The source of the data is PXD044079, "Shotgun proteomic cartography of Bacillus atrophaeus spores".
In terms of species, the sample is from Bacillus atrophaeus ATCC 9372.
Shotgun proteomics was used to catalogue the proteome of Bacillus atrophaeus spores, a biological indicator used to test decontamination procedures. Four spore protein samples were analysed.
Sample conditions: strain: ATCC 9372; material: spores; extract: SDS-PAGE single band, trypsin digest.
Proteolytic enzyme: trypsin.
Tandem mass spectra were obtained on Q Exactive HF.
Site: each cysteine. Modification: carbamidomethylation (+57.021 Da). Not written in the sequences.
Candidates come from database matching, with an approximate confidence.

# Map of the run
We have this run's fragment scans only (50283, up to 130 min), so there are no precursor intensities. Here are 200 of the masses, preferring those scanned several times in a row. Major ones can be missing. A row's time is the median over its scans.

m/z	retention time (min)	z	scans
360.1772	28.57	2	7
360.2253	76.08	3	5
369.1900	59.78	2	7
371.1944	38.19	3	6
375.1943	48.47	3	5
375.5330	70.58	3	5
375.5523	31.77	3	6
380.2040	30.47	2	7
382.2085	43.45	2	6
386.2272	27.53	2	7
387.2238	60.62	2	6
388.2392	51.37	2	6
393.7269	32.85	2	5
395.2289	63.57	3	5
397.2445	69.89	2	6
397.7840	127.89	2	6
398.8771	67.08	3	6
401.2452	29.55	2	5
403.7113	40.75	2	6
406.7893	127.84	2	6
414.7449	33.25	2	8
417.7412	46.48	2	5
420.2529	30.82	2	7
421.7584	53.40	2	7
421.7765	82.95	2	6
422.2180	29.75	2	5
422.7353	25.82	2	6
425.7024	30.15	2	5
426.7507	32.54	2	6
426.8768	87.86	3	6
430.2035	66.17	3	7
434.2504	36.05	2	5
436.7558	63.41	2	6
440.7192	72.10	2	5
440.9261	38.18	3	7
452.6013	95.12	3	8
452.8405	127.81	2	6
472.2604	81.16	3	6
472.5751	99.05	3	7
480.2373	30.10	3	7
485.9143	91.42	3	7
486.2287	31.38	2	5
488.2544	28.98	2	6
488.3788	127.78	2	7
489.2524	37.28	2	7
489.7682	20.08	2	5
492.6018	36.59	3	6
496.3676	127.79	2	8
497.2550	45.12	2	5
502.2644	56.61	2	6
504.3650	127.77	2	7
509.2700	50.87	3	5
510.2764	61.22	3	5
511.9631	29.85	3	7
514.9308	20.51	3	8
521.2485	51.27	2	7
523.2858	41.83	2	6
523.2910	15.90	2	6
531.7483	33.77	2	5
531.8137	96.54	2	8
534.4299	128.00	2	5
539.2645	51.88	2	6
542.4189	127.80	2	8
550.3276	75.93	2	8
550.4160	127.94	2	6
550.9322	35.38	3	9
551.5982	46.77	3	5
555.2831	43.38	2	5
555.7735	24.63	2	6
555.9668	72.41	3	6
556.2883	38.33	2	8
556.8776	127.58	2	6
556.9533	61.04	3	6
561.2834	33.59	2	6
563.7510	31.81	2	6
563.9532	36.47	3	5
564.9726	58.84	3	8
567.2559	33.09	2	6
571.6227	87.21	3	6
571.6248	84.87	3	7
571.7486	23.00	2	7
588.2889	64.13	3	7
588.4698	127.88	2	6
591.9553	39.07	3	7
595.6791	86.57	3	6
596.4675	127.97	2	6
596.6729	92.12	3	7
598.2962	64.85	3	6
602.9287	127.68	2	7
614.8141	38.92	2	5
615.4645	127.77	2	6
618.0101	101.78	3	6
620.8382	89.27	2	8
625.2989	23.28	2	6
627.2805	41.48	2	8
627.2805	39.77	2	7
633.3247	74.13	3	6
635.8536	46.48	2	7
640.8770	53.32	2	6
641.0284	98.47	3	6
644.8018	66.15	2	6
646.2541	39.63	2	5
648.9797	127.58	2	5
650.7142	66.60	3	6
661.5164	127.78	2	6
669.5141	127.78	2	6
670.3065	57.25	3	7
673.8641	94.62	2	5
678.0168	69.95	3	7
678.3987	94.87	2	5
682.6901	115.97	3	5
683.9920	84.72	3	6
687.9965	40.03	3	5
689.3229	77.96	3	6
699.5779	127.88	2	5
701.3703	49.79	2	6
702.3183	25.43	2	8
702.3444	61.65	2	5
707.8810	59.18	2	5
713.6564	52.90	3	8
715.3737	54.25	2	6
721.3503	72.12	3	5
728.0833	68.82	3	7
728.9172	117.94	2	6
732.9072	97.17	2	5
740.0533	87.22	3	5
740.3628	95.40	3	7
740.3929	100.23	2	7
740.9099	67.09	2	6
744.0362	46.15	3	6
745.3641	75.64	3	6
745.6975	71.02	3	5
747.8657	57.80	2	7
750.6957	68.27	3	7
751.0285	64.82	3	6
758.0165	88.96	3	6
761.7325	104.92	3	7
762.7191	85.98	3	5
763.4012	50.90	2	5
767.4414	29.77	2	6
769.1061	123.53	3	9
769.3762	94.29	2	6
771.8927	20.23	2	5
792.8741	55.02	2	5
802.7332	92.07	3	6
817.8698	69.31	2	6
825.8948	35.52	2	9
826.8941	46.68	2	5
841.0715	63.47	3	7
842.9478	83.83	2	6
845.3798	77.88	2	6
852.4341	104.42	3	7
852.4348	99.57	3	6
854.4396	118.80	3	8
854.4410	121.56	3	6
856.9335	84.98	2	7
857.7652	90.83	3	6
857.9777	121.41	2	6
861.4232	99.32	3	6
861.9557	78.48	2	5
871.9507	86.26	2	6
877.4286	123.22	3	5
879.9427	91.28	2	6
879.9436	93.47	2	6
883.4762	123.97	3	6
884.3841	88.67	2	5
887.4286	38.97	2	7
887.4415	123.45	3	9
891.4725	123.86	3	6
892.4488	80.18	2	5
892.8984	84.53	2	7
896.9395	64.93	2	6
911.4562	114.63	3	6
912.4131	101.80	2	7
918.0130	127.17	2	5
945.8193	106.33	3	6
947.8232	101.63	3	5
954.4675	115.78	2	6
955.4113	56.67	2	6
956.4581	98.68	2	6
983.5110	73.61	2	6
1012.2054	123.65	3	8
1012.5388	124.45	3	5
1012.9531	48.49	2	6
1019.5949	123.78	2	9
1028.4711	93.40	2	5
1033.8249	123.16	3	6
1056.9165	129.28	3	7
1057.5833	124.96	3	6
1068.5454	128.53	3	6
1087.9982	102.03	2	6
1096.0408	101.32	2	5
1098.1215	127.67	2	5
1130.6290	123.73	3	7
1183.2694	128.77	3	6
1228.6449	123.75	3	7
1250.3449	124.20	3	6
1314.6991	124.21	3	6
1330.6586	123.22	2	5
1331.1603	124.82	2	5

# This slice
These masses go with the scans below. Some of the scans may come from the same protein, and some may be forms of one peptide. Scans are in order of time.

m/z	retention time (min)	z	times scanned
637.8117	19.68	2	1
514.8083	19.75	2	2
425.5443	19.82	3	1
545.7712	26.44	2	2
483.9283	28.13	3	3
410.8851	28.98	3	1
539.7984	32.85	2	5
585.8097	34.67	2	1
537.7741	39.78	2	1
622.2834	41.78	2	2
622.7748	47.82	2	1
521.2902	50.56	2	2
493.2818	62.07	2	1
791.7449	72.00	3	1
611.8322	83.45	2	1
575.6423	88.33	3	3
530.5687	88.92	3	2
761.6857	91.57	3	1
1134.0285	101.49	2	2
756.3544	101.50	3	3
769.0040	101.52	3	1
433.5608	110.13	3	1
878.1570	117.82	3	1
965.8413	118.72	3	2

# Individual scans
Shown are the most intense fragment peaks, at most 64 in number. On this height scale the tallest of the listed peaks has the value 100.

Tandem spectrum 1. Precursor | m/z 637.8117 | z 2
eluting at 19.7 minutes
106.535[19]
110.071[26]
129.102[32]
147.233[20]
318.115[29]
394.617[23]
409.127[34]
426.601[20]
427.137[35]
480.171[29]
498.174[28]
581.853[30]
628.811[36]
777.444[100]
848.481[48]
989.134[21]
Candidate sequences: {"ECHAPIKYEK": 0.60}
Annotation: 110.071 [imm. H]; 129.102 [y1-H2O]; 409.127 [b3-H2O]; 427.137 [b3]; 480.171 [b4-H2O]; 498.174 [b4]; 628.811 [p-H2O(2+)]; 777.444 [y6]; 848.481 [y7]

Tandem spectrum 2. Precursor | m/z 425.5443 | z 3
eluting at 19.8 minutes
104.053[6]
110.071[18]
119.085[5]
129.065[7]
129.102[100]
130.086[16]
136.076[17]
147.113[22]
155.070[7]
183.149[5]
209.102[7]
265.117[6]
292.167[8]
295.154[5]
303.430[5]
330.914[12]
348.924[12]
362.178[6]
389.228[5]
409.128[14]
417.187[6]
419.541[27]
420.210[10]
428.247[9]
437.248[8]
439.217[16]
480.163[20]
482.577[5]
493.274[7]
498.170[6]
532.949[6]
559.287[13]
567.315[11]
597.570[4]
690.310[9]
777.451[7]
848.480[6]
Candidate sequences: {"ECHAPIKYEK": 0.99}
Annotation: 110.071 [imm. H]; 129.102 [y1-H2O]; 130.086 [y1-NH3]; 136.076 [imm. Y]; 147.113 [y1]; 209.102 [int. HA]; 292.167 [int. KY]; 389.228 [y6(2+)]; 409.128 [b3-H2O]; 419.541 [p-H2O(3+)]; 439.217 [y3]; 480.163 [b4-H2O]; 493.274 [y8(2+)]; 498.170 [b4]; 567.315 [y4]; 690.310 [b6-H2O]; 777.451 [y6]; 848.480 [y7]

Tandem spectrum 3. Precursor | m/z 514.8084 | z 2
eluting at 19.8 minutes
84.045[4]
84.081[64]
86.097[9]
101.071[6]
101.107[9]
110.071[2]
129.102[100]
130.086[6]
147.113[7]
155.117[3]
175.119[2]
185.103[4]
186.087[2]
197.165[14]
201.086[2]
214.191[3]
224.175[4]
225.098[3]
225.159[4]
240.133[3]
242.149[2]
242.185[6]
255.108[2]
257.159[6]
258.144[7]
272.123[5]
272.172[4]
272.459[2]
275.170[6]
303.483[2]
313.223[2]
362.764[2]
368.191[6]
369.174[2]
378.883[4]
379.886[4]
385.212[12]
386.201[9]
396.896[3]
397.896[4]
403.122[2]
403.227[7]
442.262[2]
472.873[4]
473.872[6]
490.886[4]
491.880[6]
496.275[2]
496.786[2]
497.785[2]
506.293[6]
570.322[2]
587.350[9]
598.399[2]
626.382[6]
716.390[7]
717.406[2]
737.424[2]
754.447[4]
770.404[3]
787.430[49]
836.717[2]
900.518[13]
Candidate sequences: {"KIAEAIQQK": 0.99}
Annotation: 84.045 [imm. E-H2O]; 84.081 [imm. K-NH3]; 86.097 [imm. L/I]; 101.071 [imm. Q]; 101.107 [a1]; 129.102 [y1-H2O]; 130.086 [y1-NH3]; 147.113 [y1]; 201.086 [int. AE]; 214.191 [a2]; 224.175 [b2-H2O]; 225.159 [b2-NH3]; 242.149 [int. IQ]; 242.185 [b2]; 257.159 [b5(2+)]; 258.144 [y2-NH3]; 272.123 [int. AEA]; 275.170 [y2]; 313.223 [b3]; 385.212 [y7-H2O(2+)]; 386.201 [y3-NH3]; 403.227 [y3]; 442.262 [b4]; 496.275 [b5-NH3]; 506.293 [p-NH3(2+)]; 570.322 [y5-NH3]; 587.350 [y5]; 626.382 [b6]; 716.390 [y6]; 737.424 [b7-NH3]; 754.447 [b7]; 770.404 [y7-NH3]; 787.430 [y7]; 900.518 [y8]

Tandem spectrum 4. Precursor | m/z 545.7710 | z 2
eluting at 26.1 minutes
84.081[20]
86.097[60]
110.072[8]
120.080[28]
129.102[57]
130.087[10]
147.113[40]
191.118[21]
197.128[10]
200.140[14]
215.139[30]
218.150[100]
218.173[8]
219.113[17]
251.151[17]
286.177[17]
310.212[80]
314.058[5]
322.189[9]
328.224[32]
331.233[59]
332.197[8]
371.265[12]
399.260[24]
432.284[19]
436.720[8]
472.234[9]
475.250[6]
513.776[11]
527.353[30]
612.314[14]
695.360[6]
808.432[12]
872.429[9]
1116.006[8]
Candidate sequences: {"FALM[Oxidation]HQAEK": 0.95}
Annotation: 84.081 [imm. K-NH3]; 86.097 [imm. L/I]; 110.072 [imm. H]; 120.080 [imm. F]; 129.102 [y1-H2O]; 130.087 [y1-NH3]; 147.113 [y1]; 191.118 [a2]; 219.113 [b2]; 332.197 [b3]; 436.720 [y7(2+)]; 472.234 [y8(2+)]; 475.250 [y4]; 612.314 [y5]; 808.432 [y7-CH4SO]; 872.429 [y7]

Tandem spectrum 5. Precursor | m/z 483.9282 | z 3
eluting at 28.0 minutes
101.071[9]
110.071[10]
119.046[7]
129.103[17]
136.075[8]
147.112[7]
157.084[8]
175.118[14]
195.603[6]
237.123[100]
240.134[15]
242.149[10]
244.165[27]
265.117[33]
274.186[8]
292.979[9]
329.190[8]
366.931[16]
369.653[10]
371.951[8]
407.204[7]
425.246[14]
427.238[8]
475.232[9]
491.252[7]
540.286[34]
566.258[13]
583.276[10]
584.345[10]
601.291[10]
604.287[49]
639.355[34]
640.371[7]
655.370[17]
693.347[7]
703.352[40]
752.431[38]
Candidate sequences: {"QDKAASPPATPAAPK": 0.99}
Annotation: 101.071 [a1]; 129.103 [y1-H2O]; 147.112 [y1]; 240.134 [int. PAA]; 242.149 [y5(2+)]; 244.165 [y2]; 425.246 [y9(2+)]; 475.232 [b10-H2O(2+)]; 583.276 [b6-H2O]; 584.345 [y6]; 601.291 [b6]; 655.370 [y7]; 752.431 [y8]

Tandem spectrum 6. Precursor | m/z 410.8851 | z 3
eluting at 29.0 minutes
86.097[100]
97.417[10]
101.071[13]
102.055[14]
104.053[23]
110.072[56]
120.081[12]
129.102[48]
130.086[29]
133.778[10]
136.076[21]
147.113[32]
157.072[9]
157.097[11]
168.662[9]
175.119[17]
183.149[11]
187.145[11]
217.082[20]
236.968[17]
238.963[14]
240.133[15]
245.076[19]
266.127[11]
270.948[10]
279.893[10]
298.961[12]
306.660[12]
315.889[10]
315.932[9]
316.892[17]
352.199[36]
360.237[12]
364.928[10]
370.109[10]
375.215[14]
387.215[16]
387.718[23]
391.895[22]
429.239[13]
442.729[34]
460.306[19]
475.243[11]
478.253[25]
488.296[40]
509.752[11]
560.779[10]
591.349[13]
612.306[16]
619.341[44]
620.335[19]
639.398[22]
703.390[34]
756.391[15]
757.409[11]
Relative to scan 4, this peptide measures about 140.11 Da heavier. The peaks in common include that scan's y1, y4 and y5.
Candidate sequences: {"RFALMHQAEK": 0.99}
Annotation: 86.097 [imm. L/I]; 101.071 [imm. Q]; 102.055 [imm. E]; 104.053 [imm. M]; 110.072 [imm. H]; 120.081 [imm. F]; 129.102 [y1-H2O]; 130.086 [y1-NH3]; 147.113 [y1]; 306.660 [y5(2+)]; 375.215 [b3]; 442.729 [b7(2+)]; 475.243 [y4]; 478.253 [b8(2+)]; 488.296 [b4]; 612.306 [y5]; 619.341 [b5]; 756.391 [b6]

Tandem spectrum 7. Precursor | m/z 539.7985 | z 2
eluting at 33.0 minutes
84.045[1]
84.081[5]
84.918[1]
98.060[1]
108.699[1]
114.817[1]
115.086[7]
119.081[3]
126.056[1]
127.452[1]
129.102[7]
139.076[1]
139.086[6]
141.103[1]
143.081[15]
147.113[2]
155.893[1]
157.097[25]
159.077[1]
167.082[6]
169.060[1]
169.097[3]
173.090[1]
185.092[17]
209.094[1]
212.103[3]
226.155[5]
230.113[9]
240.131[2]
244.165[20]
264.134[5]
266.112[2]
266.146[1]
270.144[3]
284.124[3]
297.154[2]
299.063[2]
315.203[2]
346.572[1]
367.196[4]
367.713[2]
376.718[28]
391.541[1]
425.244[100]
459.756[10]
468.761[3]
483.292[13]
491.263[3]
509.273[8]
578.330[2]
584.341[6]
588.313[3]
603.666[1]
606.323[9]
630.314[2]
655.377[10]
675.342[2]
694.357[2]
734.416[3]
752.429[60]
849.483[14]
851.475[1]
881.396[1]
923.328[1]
Against scan 5, the neutral mass is about 371.18 Da lighter. The peaks in common include that scan's y1, y2, y6, y7, y8 and y9(2+). Moved by the same mass: that scan's b6 to 230.113 (b3 here).
Candidate sequences: {"AASPPATPAAPK": 0.99}
Annotation: 84.081 [imm. K-NH3]; 115.086 [a2]; 129.102 [y1-H2O]; 141.103 [int. PA-CO]; 143.081 [b2]; 147.113 [y1]; 157.097 [int. SP-CO]; 159.077 [int. AS]; 167.082 [int. SP-H2O]; 169.097 [int. PA]; 173.090 [int. AT]; 185.092 [int. SP]; 212.103 [b3-H2O]; 226.155 [y2-H2O]; 230.113 [b3]; 244.165 [y2]; 270.144 [int. PAT]; 315.203 [y3]; 367.196 [int. PPAT]; 367.713 [y8-H2O(2+)]; 376.718 [y8(2+)]; 425.244 [y9(2+)]; 459.756 [y10-H2O(2+)]; 468.761 [y10(2+)]; 483.292 [y5]; 509.273 [int. PATPAA]; 584.341 [y6]; 655.377 [y7]; 675.342 [b8-H2O]; 734.416 [y8-H2O]; 752.429 [y8]; 849.483 [y9]

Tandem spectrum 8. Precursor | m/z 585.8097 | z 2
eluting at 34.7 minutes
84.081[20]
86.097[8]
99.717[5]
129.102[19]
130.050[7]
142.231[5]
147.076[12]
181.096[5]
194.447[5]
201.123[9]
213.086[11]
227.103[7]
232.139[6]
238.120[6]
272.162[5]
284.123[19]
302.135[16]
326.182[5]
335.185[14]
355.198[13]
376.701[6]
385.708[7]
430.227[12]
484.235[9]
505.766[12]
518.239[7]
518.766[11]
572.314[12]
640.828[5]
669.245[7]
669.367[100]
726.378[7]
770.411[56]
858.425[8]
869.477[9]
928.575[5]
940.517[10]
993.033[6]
Candidate sequences: {"ETAVTPGTAAPR": 0.90}
Annotation: 201.123 [int. VT]; 213.086 [b2-H2O]; 284.123 [b3-H2O]; 302.135 [b3]; 326.182 [y3-NH3]; 335.185 [y7(2+)]; 355.198 [int. VTPG]; 376.701 [y8-H2O(2+)]; 385.708 [y8(2+)]; 484.235 [b5-H2O]; 572.314 [y6]; 669.367 [y7]; 770.411 [y8]; 869.477 [y9]; 940.517 [y10]

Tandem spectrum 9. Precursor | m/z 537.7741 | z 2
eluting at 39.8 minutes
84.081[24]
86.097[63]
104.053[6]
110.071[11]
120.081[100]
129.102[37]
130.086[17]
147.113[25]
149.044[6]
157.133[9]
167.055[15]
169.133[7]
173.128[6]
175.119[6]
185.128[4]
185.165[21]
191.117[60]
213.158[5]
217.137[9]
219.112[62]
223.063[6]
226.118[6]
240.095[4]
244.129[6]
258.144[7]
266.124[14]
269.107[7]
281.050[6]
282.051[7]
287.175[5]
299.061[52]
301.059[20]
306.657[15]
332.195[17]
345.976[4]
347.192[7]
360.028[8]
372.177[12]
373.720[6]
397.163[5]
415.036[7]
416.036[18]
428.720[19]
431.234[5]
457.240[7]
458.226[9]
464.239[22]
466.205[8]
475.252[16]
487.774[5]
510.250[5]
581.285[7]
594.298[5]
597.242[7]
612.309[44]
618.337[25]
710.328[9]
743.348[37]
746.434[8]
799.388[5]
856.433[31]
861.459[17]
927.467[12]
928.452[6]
Against scan 4, this peptide measures about 15.99 Da lighter. Shared peaks include that scan's b2, b3, y1, y4 and y5. Moved by the same mass, divided by the ion's charge: scan 4's y7 to 856.433, y7(2+) to 428.720, y8(2+) to 464.239.
Candidate sequences: {"FALMHQAEK": 0.99}
Annotation: 84.081 [imm. K-NH3]; 86.097 [imm. L/I]; 104.053 [imm. M]; 110.071 [imm. H]; 120.081 [imm. F]; 129.102 [y1-H2O]; 130.086 [y1-NH3]; 147.113 [y1]; 157.133 [int. AL-CO]; 185.128 [int. AL]; 191.117 [a2]; 219.112 [b2]; 258.144 [y2-H2O]; 266.124 [int. HQ]; 269.107 [int. MH]; 306.657 [y5(2+)]; 332.195 [b3]; 347.192 [y3]; 372.177 [y6(2+)]; 397.163 [int. MHQ]; 428.720 [y7(2+)]; 457.240 [y4-H2O]; 458.226 [y4-NH3]; 464.239 [y8(2+)]; 466.205 [int. HQAE]; 475.252 [y4]; 510.250 [int. LMHQ]; 594.298 [y5-H2O]; 612.309 [y5]; 743.348 [y6]; 799.388 [b7]; 856.433 [y7]; 927.467 [y8]

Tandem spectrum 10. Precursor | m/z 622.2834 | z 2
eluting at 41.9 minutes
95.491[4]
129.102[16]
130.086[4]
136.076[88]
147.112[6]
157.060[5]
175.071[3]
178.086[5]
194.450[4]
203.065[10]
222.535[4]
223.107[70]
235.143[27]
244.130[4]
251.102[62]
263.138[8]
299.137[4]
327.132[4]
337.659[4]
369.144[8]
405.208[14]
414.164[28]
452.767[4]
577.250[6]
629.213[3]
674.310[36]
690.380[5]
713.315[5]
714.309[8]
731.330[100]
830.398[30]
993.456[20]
Candidate sequences: {"SYYVGPGDNGSK": 0.99}
Annotation: 129.102 [y1-H2O]; 130.086 [y1-NH3]; 136.076 [imm. Y]; 147.112 [y1]; 223.107 [a2]; 235.143 [int. YV-CO]; 251.102 [b2]; 263.138 [int. YV]; 299.137 [int. YY-CO]; 327.132 [int. YY]; 337.659 [y7(2+)]; 405.208 [y4]; 414.164 [b3]; 577.250 [y6]; 674.310 [y7]; 713.315 [y8-H2O]; 714.309 [y8-NH3]; 731.330 [y8]; 830.398 [y9]; 993.456 [y10]

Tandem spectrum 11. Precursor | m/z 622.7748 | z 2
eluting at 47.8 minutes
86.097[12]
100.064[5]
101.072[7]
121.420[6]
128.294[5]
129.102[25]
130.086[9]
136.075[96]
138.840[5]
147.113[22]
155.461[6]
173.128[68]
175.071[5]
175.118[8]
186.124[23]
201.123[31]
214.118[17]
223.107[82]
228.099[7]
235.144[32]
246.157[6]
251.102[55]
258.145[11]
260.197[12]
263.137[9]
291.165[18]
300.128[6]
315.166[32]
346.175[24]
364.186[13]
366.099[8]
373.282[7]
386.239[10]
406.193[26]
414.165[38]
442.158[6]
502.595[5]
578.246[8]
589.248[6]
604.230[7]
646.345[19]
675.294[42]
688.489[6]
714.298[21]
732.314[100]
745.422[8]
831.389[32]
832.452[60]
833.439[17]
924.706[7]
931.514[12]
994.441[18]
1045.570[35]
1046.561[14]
Against scan 10, the neutral mass is about 0.98 Da heavier. The peaks in common include scan 10's b2, b3 and y1. Shifted by that mass: scan 10's y4 to 406.193, y6 to 578.246, y7 to 675.294, y8 to 732.314, y9 to 831.389.
Candidate sequences: {"SYYVGPGDN[Deamidated]GSK": 0.99}
Annotation: 129.102 [y1-H2O]; 130.086 [y1-NH3]; 136.075 [imm. Y]; 147.113 [y1]; 223.107 [a2]; 235.144 [int. YV-CO]; 251.102 [b2]; 263.137 [int. YV]; 291.165 [y3]; 406.193 [y4]; 414.165 [b3]; 442.158 [int. PGDN[Deamidated]G]; 578.246 [y6]; 675.294 [y7]; 714.298 [y8-H2O]; 732.314 [y8]; 831.389 [y9]; 994.441 [y10]

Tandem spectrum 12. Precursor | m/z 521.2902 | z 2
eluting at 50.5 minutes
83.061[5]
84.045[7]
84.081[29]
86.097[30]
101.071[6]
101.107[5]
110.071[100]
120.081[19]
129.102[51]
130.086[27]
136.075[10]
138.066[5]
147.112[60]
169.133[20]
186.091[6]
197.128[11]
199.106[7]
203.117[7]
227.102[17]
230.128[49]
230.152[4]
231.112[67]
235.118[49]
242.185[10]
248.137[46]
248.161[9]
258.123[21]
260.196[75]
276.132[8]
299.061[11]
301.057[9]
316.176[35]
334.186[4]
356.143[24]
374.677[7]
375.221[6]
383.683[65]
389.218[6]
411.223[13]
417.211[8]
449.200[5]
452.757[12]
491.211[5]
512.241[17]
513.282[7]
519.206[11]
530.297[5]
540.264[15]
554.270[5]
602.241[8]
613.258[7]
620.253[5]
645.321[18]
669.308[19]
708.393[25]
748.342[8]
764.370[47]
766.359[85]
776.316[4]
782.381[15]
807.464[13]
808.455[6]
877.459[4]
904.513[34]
Candidate sequences: {"HPVGYIDLK": 0.99}
Annotation: 84.081 [imm. K-NH3]; 86.097 [imm. L/I]; 101.107 [imm. K]; 110.071 [imm. H]; 129.102 [y1-H2O]; 130.086 [y1-NH3]; 136.075 [imm. Y]; 147.112 [y1]; 169.133 [int. PV-CO]; 197.128 [int. PV]; 235.118 [b2]; 242.185 [y2-H2O]; 260.196 [y2]; 316.176 [b3-H2O]; 334.186 [b3]; 375.221 [y3]; 417.211 [int. PVGY]; 449.200 [int. GYID]; 452.757 [y8(2+)]; 530.297 [int. PVGYI]; 554.270 [b5]; 645.321 [int. PVGYID]; 708.393 [y6]; 764.370 [b7-H2O]; 782.381 [b7]; 807.464 [y7]; 877.459 [b8-H2O]; 904.513 [y8]
Probable second peptide in the scan: QFPEEYTK (2+), giving 248.161 [y2]; 276.132 [b2]; 411.223 [y3]; 540.264 [y4]; 669.308 [y5]; 766.359 [y6]

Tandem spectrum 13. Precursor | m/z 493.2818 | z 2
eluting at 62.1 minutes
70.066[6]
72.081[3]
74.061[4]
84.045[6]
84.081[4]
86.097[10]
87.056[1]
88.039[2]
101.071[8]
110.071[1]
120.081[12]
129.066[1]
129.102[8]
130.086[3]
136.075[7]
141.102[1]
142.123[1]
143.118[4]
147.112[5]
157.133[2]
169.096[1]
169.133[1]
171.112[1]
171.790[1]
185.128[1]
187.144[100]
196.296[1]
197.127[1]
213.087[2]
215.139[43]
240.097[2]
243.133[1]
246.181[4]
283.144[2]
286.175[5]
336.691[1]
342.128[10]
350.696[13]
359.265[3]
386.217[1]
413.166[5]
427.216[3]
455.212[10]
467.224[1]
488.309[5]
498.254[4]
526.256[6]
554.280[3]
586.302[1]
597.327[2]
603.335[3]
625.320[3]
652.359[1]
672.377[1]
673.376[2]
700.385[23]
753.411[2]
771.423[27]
Candidate sequences: {"TLAPDEIVK": 0.99}
Annotation: 70.066 [imm. P]; 72.081 [imm. V]; 74.061 [a1]; 84.045 [imm. E-H2O]; 84.081 [imm. K-NH3]; 86.097 [imm. L/I]; 88.039 [imm. D]; 129.102 [y1-H2O]; 130.086 [y1-NH3]; 141.102 [int. AP-CO]; 147.112 [y1]; 157.133 [int. LA-CO]; 169.096 [int. AP]; 185.128 [int. LA]; 187.144 [a2]; 197.127 [b2-H2O]; 213.087 [int. PD]; 215.139 [b2]; 243.133 [int. EI]; 246.181 [y2]; 286.175 [b3]; 342.128 [int. PDE]; 350.696 [y6(2+)]; 359.265 [y3]; 386.217 [y7(2+)]; 413.166 [int. APDE]; 455.212 [int. PDEI]; 488.309 [y4]; 498.254 [b5]; 554.280 [int. PDEIV]; 586.302 [y5-NH3]; 603.335 [y5]; 700.385 [y6]; 753.411 [y7-H2O]; 771.423 [y7]

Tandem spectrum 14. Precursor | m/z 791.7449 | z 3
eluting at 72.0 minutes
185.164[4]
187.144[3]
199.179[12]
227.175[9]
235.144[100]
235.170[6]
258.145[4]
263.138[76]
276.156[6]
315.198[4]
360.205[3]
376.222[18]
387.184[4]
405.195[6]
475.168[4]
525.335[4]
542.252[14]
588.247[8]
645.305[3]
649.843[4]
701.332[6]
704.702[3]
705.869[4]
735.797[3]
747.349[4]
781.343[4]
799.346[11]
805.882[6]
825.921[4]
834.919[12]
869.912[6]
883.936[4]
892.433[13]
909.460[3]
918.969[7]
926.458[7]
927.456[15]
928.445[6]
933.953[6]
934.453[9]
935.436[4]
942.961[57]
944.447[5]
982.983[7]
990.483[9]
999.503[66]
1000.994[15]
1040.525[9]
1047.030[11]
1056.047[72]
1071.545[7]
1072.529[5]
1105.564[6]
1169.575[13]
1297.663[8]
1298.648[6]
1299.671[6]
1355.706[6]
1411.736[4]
Candidate sequences: {"YVILTDEELKELKQEHEEK": 0.99}
Annotation: 199.179 [int. IL-CO]; 227.175 [int. IL]; 235.144 [a2]; 258.145 [y2-H2O]; 263.138 [b2]; 276.156 [y2]; 376.222 [b3]; 387.184 [y3-H2O]; 405.195 [y3]; 475.168 [int. TDEE]; 542.252 [y4]; 705.869 [y11(2+)]; 781.343 [y6-H2O]; 799.346 [y6]; 825.921 [y13-H2O(2+)]; 834.919 [y13(2+)]; 883.936 [y14-NH3(2+)]; 892.433 [y14(2+)]; 909.460 [y7-H2O]; 927.456 [y7]; 933.953 [y15-H2O(2+)]; 934.453 [y15-NH3(2+)]; 942.961 [y15(2+)]; 990.483 [y16-H2O(2+)]; 999.503 [y16(2+)]; 1040.525 [y8]; 1047.030 [y17-H2O(2+)]; 1056.047 [y17(2+)]; 1105.564 [y18(2+)]; 1169.575 [y9]; 1297.663 [y10]

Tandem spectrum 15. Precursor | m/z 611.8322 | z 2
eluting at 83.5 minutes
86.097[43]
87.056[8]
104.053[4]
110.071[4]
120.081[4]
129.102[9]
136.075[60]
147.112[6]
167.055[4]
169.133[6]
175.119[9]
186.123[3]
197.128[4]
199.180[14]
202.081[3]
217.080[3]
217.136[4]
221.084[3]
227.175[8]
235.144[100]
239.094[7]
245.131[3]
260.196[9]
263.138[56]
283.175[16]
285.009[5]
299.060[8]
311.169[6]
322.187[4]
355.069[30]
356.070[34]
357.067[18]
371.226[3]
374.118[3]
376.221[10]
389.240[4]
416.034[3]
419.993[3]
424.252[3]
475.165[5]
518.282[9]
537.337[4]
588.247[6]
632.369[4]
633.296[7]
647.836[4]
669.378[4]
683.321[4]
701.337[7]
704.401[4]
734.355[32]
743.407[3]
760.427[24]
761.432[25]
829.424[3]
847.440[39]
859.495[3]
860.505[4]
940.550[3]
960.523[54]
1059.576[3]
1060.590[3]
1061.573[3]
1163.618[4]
Candidate sequences: {"YVILTDEELK": 0.99}
Annotation: 86.097 [imm. L/I]; 129.102 [y1-H2O]; 136.075 [imm. Y]; 147.112 [y1]; 199.180 [int. IL-CO]; 217.080 [int. TD]; 227.175 [int. IL]; 235.144 [a2]; 245.131 [b2-H2O]; 260.196 [y2]; 263.138 [b2]; 371.226 [y3-H2O]; 374.118 [int. DEE]; 376.221 [b3]; 389.240 [y3]; 475.165 [int. TDEE]; 518.282 [y4]; 734.355 [y6]; 829.424 [y7-H2O]; 847.440 [y7]; 960.523 [y8]

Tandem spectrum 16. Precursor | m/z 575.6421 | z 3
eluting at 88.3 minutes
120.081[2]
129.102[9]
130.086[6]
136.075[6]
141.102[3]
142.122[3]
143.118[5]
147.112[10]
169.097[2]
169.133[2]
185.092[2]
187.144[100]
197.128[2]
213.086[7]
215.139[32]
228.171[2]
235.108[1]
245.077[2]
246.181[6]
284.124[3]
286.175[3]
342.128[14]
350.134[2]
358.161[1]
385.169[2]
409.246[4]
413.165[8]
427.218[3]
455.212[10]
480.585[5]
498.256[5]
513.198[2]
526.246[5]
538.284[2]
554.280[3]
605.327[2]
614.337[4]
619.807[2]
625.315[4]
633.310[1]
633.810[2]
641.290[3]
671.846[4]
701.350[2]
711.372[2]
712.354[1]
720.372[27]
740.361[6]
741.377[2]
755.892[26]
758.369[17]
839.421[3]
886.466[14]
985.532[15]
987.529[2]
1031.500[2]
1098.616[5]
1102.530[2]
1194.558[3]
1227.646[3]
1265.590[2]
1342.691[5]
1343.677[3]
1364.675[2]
Compared with scan 13, this peptide measures about 739.36 Da heavier. Shared peaks include that scan's b2, b3, b5, y1 and y2. Moved by the same mass, divided by the ion's charge: that scan's y3 to 1098.616 (y9 here), y5 to 1342.691 (y11 here), y6(2+) to 720.372 (y12(2+) here), y7(2+) to 755.892 (y13(2+) here).
Candidate sequences: {"TLAPDEIVKGYEYVK": 0.99}
Annotation: 129.102 [y1-H2O]; 130.086 [y1-NH3]; 136.075 [imm. Y]; 141.102 [int. AP-CO]; 147.112 [y1]; 169.097 [int. AP]; 185.092 [int. PD-CO]; 187.144 [a2]; 197.128 [b2-H2O]; 213.086 [int. PD]; 215.139 [b2]; 228.171 [y2-H2O]; 245.077 [int. DE]; 246.181 [y2]; 284.124 [int. APD]; 286.175 [b3]; 342.128 [int. PDE]; 350.134 [int. GYE]; 358.161 [int. DEI]; 409.246 [y3]; 413.165 [int. APDE]; 455.212 [int. PDEI]; 480.585 [y12(3+)]; 498.256 [b5]; 513.198 [int. GYEY]; 538.284 [y4]; 554.280 [int. PDEIV]; 605.327 [y10-H2O(2+)]; 614.337 [y10(2+)]; 671.846 [y11(2+)]; 701.350 [y5]; 711.372 [y12-H2O(2+)]; 720.372 [y12(2+)]; 755.892 [y13(2+)]; 758.369 [y6]; 886.466 [y7]; 985.532 [y8]; 1098.616 [y9]; 1342.691 [y11]

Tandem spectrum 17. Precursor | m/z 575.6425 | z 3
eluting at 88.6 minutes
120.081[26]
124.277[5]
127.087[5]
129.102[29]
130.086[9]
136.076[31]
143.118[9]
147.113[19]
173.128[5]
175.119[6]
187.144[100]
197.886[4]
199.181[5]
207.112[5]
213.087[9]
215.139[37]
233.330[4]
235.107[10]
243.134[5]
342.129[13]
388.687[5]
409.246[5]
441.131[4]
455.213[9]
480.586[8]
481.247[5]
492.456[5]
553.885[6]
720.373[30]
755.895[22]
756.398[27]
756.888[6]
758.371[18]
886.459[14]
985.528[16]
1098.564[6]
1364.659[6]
Same precursor as scan 16 and at about the same time. Recurring here: that scan's y1, y3, y6, y7, y8, y12(2+), y12(3+) and y13(2+).
Candidate sequences: {"TLAPDEIVKGYEYVK": 0.99}
Annotation: 129.102 [y1-H2O]; 130.086 [y1-NH3]; 136.076 [imm. Y]; 147.113 [y1]; 187.144 [a2]; 213.087 [int. PD]; 215.139 [b2]; 243.134 [int. EI]; 342.129 [int. PDE]; 409.246 [y3]; 455.213 [int. PDEI]; 480.586 [y12(3+)]; 720.373 [y12(2+)]; 755.895 [y13(2+)]; 756.398 [y13(2+) 13C]; 758.371 [y6]; 886.459 [y7]; 985.528 [y8]

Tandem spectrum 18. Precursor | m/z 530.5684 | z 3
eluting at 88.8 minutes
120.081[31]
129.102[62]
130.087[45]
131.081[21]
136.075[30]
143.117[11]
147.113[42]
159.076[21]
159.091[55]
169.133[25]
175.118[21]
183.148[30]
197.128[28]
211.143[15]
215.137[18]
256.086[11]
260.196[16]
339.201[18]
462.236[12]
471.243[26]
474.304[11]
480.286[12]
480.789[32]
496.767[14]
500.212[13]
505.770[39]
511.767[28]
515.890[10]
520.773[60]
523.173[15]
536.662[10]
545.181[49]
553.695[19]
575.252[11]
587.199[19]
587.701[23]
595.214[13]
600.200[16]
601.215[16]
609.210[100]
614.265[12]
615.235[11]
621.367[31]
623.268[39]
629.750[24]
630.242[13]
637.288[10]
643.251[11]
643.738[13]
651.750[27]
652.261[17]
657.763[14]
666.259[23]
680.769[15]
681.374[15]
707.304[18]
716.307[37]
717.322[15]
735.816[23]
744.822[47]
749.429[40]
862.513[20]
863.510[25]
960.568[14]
Candidate sequences: {"TGWGNEQYDQLIK, carrying a calcium ion in place of two protons (+37.947 Da) at an undetermined site": 0.40}
Annotation: 129.102 [y1-H2O]; 130.087 [y1-NH3]; 131.081 [a2]; 136.075 [imm. Y]; 147.113 [y1]; 159.076 [b2]; 159.091 [imm. W]; 260.196 [y2]; 614.265 [y10-H2O(2+)]; 623.268 [y10(2+)]; 707.304 [y11-H2O(2+)]; 716.307 [y11(2+)]; 735.816 [y12-H2O(2+)]; 744.822 [y12(2+)]

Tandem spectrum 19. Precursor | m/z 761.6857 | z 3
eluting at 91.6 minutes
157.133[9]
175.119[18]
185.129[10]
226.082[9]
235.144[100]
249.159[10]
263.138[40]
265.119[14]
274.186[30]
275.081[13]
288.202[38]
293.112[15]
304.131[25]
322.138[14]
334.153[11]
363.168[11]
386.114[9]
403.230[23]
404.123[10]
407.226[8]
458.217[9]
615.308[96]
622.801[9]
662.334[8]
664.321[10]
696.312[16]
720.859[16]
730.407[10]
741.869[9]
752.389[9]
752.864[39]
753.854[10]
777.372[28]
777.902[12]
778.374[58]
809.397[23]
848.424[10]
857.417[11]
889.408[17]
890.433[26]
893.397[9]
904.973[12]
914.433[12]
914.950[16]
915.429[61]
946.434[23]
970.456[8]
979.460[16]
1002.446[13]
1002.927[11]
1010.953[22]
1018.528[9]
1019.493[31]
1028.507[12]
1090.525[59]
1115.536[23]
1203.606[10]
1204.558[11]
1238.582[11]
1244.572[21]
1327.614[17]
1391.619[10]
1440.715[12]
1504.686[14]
Candidate sequences: {"VYENCILM[Oxidation]ESIHYPDEVR": 0.99}
Annotation: 175.119 [y1]; 235.144 [a2]; 263.138 [b2]; 265.119 [int. YE-CO]; 274.186 [y2]; 275.081 [int. NC]; 293.112 [int. YE]; 386.114 [int. ENC-H2O]; 403.230 [y3]; 404.123 [int. ENC]; 458.217 [y7(2+)]; 615.308 [y5]; 622.801 [y10(2+)]; 696.312 [y11(2+)]; 720.859 [y12-CH4SO(2+)]; 752.864 [y12(2+)]; 778.374 [y6]; 809.397 [y13(2+)]; 857.417 [y14-CH4SO(2+)]; 889.408 [y14(2+)]; 914.433 [y15-CH4SO(2+)]; 915.429 [y7]; 946.434 [y15(2+)]; 1002.446 [y16-NH3(2+)]; 1010.953 [y16(2+)]; 1028.507 [y8]; 1115.536 [y9]; 1244.572 [y10]; 1327.614 [y11-CH4SO]; 1391.619 [y11]; 1440.715 [y12-CH4SO]; 1504.686 [y12]

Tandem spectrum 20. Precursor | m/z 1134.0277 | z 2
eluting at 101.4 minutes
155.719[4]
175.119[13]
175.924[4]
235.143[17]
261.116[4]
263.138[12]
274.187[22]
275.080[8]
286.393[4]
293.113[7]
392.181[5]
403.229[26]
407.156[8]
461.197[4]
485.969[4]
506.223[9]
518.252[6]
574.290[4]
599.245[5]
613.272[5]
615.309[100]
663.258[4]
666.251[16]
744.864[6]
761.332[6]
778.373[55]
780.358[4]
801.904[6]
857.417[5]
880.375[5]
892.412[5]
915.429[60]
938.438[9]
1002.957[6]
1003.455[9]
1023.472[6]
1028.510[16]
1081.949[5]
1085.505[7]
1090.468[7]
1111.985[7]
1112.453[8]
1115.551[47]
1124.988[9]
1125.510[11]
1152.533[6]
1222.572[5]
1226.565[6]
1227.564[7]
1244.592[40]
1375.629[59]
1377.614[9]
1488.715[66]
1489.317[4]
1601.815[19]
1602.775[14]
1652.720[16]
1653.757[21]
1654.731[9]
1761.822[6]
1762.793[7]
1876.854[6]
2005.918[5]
Compared with scan 19, the neutral mass is about 15.99 Da lighter. Recurring here: scan 19's y2, y3, y5, y6, y7, y8, y9 and y10. Moved by the same mass, divided by the ion's charge: scan 19's y11 to 1375.629, y12 to 1488.715, y12(2+) to 744.864, y15(2+) to 938.438, y16(2+) to 1002.957.
Candidate sequences: {"VYENCILMESIHYPDEVR": 0.99}
Annotation: 175.119 [y1]; 235.143 [a2]; 263.138 [b2]; 274.187 [y2]; 275.080 [int. NC]; 293.113 [int. YE]; 392.181 [b3]; 403.229 [y3]; 407.156 [int. YEN]; 506.223 [b4]; 518.252 [y4]; 615.309 [y5]; 666.251 [b5]; 744.864 [y12(2+)]; 761.332 [b6-H2O]; 778.373 [y6]; 892.412 [b7]; 915.429 [y7]; 938.438 [y15(2+)]; 1002.957 [y16(2+)]; 1003.455 [y16(2+) 13C]; 1023.472 [b8]; 1028.510 [y8]; 1115.551 [y9]; 1125.510 [p-NH3(2+)]; 1226.565 [y10-H2O]; 1227.564 [y10-NH3]; 1244.592 [y10]; 1375.629 [y11]; 1488.715 [y12]; 1601.815 [y13]; 1652.720 [b13]; 1761.822 [y14]

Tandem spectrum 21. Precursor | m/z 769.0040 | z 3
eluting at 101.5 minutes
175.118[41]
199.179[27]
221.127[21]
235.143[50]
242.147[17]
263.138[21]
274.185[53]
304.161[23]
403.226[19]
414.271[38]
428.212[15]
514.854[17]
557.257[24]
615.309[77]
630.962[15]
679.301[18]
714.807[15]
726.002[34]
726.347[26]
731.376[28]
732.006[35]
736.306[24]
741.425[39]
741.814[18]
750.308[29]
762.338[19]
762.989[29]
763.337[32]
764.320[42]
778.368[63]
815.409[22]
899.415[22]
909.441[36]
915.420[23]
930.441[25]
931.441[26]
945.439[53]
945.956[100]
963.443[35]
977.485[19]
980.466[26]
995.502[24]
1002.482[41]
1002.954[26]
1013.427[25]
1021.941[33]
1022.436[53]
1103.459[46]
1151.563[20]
Candidate sequences: {"VYENCILMESIHYPDEVR + a calcium ion in place of two protons (+37.947 Da) (site open)": 0.40}
Annotation: 175.118 [y1]; 235.143 [a2]; 263.138 [b2]; 274.185 [y2]; 403.226 [y3]; 615.309 [y5]; 679.301 [y11-H2O(2+)]; 762.989 [p-H2O(3+)]; 763.337 [p-NH3(3+)]; 764.320 [b12(2+)]; 778.368 [y6]; 915.420 [y7]; 1013.427 [y16-NH3(2+)]; 1021.941 [y16(2+)]; 1022.436 [y16(2+) 13C]; 1103.459 [y17(2+)]

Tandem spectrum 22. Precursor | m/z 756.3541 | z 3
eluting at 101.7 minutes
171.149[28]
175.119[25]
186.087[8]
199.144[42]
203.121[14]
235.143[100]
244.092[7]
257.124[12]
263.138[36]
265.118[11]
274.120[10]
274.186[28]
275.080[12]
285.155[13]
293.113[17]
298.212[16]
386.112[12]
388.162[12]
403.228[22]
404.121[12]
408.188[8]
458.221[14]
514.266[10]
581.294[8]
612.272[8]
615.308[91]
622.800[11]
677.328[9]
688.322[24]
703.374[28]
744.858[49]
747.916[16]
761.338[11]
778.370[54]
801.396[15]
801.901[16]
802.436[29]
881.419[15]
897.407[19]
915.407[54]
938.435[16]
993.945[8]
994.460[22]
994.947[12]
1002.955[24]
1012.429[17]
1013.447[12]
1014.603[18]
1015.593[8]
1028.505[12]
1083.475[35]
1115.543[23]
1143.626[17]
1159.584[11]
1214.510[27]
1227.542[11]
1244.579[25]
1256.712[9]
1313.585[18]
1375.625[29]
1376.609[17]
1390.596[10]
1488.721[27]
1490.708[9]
Same neutral mass as scan 20, at another charge and at about the same time. Recurring here: that scan's y8, y9, y10, y11, y12, y12(2+), y15(2+) and y16(2+).
Candidate sequences: {"VYENCILMESIHYPDEVR": 0.99}
Annotation: 175.119 [y1]; 235.143 [a2]; 244.092 [int. EN]; 263.138 [b2]; 265.118 [int. YE-CO]; 274.120 [int. CI]; 274.186 [y2]; 275.080 [int. NC]; 293.113 [int. YE]; 386.112 [int. ENC-H2O]; 388.162 [int. NCI]; 403.228 [y3]; 404.121 [int. ENC]; 458.221 [y7(2+)]; 615.308 [y5]; 622.800 [y10(2+)]; 688.322 [y11(2+)]; 744.858 [y12(2+)]; 761.338 [b6-H2O]; 778.370 [y6]; 801.396 [y13(2+)]; 801.901 [y13(2+) 13C]; 881.419 [y14(2+)]; 897.407 [y7-H2O]; 938.435 [y15(2+)]; 993.945 [y16-H2O(2+)]; 994.460 [y16-NH3(2+)]; 1002.955 [y16(2+)]; 1028.505 [y8]; 1115.543 [y9]; 1227.542 [y10-NH3]; 1244.579 [y10]; 1375.625 [y11]; 1488.721 [y12]

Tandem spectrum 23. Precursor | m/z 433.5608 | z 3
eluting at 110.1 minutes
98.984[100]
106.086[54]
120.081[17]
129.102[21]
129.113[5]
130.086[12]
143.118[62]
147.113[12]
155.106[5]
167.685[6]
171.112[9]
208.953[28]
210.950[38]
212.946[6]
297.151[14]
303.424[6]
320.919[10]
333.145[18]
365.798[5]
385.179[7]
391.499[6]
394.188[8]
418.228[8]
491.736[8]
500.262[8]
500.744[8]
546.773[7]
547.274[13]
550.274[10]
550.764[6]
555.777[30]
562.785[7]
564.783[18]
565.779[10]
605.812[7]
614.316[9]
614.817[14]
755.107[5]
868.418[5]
Candidate sequences: {"AVEIVDFVQLK and a calcium ion in place of two protons (+37.947 Da), position not fixed by the fragments": 0.90}
Annotation: 120.081 [imm. F]; 129.102 [y1-H2O]; 130.086 [y1-NH3]; 143.118 [a2]; 147.113 [y1]; 171.112 [b2]; 385.179 [y6-H2O(2+)]; 394.188 [y6(2+)]; 500.262 [y8(2+)]; 555.777 [y9-H2O(2+)]; 564.783 [y9(2+)]; 614.316 [y10(2+)]; 614.817 [y10(2+) 13C]; 868.418 [y7-H2O]

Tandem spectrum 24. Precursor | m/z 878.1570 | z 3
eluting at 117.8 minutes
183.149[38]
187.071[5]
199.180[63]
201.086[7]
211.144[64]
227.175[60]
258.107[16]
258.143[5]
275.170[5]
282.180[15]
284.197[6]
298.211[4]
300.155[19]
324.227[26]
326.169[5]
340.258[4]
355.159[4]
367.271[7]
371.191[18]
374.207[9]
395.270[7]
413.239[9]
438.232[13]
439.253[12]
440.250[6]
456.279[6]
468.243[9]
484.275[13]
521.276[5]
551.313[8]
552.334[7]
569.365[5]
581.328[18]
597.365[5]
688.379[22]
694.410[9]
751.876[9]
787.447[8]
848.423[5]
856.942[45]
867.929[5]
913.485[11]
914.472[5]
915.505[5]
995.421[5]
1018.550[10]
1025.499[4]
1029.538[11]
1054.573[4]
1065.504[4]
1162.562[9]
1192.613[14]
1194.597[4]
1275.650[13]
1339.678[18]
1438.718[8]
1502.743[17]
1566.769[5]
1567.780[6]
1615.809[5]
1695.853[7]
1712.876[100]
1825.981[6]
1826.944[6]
Candidate sequences: {"LLLGEAPIIPIYFYNQVHLYQK": 0.99}
Annotation: 183.149 [int. PI-CO]; 187.071 [int. GE]; 199.180 [a2]; 201.086 [int. EA]; 211.144 [int. PI]; 227.175 [b2]; 258.107 [int. GEA]; 258.143 [y2-NH3]; 275.170 [y2]; 282.180 [int. API]; 284.197 [int. LLG]; 300.155 [int. LGE]; 324.227 [int. PII]; 340.258 [b3]; 355.159 [int. GEAP]; 371.191 [int. LGEA]; 374.207 [int. PIY]; 413.239 [int. LLGE]; 438.232 [y3]; 521.276 [int. PIYF]; 551.313 [y4]; 569.365 [a6]; 597.365 [b6]; 688.379 [y5]; 694.410 [b7]; 751.876 [y11(2+)]; 787.447 [y6]; 848.423 [y13-NH3(2+)]; 856.942 [y13(2+)]; 913.485 [y14(2+)]; 915.505 [y7]; 1018.550 [y16(2+)]; 1029.538 [y8]; 1192.613 [y9]; 1339.678 [y10]; 1502.743 [y11]; 1615.809 [y12]; 1695.853 [y13-NH3]; 1712.876 [y13]; 1825.981 [y14]

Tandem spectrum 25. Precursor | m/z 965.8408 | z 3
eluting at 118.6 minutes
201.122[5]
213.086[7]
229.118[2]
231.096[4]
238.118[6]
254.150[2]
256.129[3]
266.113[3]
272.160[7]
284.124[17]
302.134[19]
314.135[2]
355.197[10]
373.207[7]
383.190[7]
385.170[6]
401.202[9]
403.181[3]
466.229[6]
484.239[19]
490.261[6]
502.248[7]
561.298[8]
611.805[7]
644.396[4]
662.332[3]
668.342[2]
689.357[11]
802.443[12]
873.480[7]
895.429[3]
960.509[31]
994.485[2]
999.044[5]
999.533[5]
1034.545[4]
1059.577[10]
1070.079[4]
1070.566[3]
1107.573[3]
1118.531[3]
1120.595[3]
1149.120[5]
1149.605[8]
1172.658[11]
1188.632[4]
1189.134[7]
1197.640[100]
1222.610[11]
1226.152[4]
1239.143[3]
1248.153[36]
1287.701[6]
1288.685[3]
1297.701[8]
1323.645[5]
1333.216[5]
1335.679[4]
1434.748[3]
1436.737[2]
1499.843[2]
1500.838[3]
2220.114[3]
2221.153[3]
Relative to scan 8, this peptide measures about 1724.90 Da heavier. The peaks in common include that scan's b3. Shifted by that mass, divided by the ion's charge: that scan's y7(2+) to 1197.640 (y23(2+) here), y8(2+) to 1248.153 (y24(2+) here).
Candidate sequences: {"ETAVTPGTAAPREDVIDLVSALQASIDR": 0.99}
Annotation: 201.122 [int. VT]; 213.086 [b2-H2O]; 229.118 [int. ID]; 231.096 [b2]; 238.118 [int. TPG-H2O]; 254.150 [int. TAV-H2O]; 256.129 [int. TPG]; 272.160 [int. TAV]; 284.124 [b3-H2O]; 302.134 [b3]; 355.197 [int. VTPG]; 373.207 [a4]; 383.190 [b4-H2O]; 401.202 [b4]; 484.239 [b5-H2O]; 490.261 [y4]; 502.248 [b5]; 561.298 [y5]; 689.357 [y6]; 802.443 [y7]; 873.480 [y8]; 960.509 [y9]; 999.044 [y18(2+)]; 1034.545 [y19(2+)]; 1059.577 [y10]; 1070.079 [y20(2+)]; 1120.595 [y21(2+)]; 1149.120 [y22(2+)]; 1172.658 [y11]; 1188.632 [y23-H2O(2+)]; 1189.134 [y23-NH3(2+)]; 1197.640 [y23(2+)]; 1239.143 [y24-H2O(2+)]; 1248.153 [y24(2+)]; 1287.701 [y12]; 1288.685 [y25-H2O(2+)]; 1297.701 [y25(2+)]; 1333.216 [y26(2+)]; 1499.843 [y14]; 1500.838 [y14 13C]

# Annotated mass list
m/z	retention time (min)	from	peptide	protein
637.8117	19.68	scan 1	ECHAPIKYEK (uncertain)	Non-homologous end joining protein Ku (A0ABN3Z7J4), if the peptide is right
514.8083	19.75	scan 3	KIAEAIQQK	Dipeptide ABC transporter (Dipeptide-binding lipoprotein) (A0ABM5LVM4)
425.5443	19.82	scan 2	ECHAPIKYEK	Non-homologous end joining protein Ku (A0ABN3Z7J4)
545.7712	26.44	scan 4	FALM[Oxidation]HQAEK	Dipeptide ABC transporter (Dipeptide-binding lipoprotein) (A0ABM5LVM4)
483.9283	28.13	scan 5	QDKAASPPATPAAPK	Non-homologous end joining protein Ku (A0ABN3Z7J4)
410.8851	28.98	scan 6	RFALMHQAEK	Dipeptide ABC transporter (Dipeptide-binding lipoprotein) (A0ABM5LVM4)
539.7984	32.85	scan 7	AASPPATPAAPK	Non-homologous end joining protein Ku (A0ABN3Z7J4)
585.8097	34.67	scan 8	ETAVTPGTAAPR	Non-homologous end joining protein Ku (A0ABN3Z7J4)
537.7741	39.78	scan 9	FALMHQAEK	Dipeptide ABC transporter (Dipeptide-binding lipoprotein) (A0ABM5LVM4)
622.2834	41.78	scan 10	SYYVGPGDNGSK	Non-homologous end joining protein Ku (A0ABN3Z7J4)
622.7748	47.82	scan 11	SYYVGPGDN[Deamidated]GSK	Non-homologous end joining protein Ku (A0ABN3Z7J4)
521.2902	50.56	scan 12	HPVGYIDLK	Dipeptide ABC transporter (Dipeptide-binding lipoprotein) (A0ABM5LVM4)
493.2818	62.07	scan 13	TLAPDEIVK	Non-homologous end joining protein Ku (A0ABN3Z7J4)
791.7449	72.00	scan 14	YVILTDEELKELKQEHEEK	Non-homologous end joining protein Ku (A0ABN3Z7J4)
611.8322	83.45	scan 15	YVILTDEELK	Non-homologous end joining protein Ku (A0ABN3Z7J4)
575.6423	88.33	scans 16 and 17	TLAPDEIVKGYEYVK	Non-homologous end joining protein Ku (A0ABN3Z7J4)
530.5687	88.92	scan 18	TGWGNEQYDQLIK with a calcium ion in place of two protons (+37.947 Da); the site is not settled (only a guess)	Dipeptide ABC transporter (Dipeptide-binding lipoprotein) (A0ABM5LVM4), if the peptide is right
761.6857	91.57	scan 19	VYENCILM[Oxidation]ESIHYPDEVR	Non-homologous end joining protein Ku (A0ABN3Z7J4)
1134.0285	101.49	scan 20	VYENCILMESIHYPDEVR	Non-homologous end joining protein Ku (A0ABN3Z7J4)
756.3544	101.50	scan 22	VYENCILMESIHYPDEVR	Non-homologous end joining protein Ku (A0ABN3Z7J4)
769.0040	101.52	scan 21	VYENCILMESIHYPDEVR, carrying a calcium ion in place of two protons (+37.947 Da) at an undetermined site (only a guess)	Non-homologous end joining protein Ku (A0ABN3Z7J4), if the peptide is right
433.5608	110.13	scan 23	AVEIVDFVQLK and a calcium ion in place of two protons (+37.947 Da), position not fixed by the fragments	Non-homologous end joining protein Ku (A0ABN3Z7J4)
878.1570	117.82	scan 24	LLLGEAPIIPIYFYNQVHLYQK	Dipeptide ABC transporter (Dipeptide-binding lipoprotein) (A0ABM5LVM4)
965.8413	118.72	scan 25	ETAVTPGTAAPREDVIDLVSALQASIDR	Non-homologous end joining protein Ku (A0ABN3Z7J4)

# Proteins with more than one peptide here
- Scans 2, 5, 7, 8, 10, 11, 13, 14, 15, 16, 17, 19, 20, 22, 23 and 25: 12 peptides of Non-homologous end joining protein Ku (ku, A0ABN3Z7J4). These scans cover residues 37-46, 54-68, 71-100, 110-121, 154-171, 229-256 and 262-276 of its 294 residues. Scans 1 and 21 may belong here too.
- Scans 3, 4, 6, 9, 12 and 24: 5 peptides of Dipeptide ABC transporter (Dipeptide-binding lipoprotein) (BATR1942_04165, A0ABM5LVM4). These scans cover residues 400-408, 489-520 and 528-536 of its 541 residues. Scan 18 may belong here too.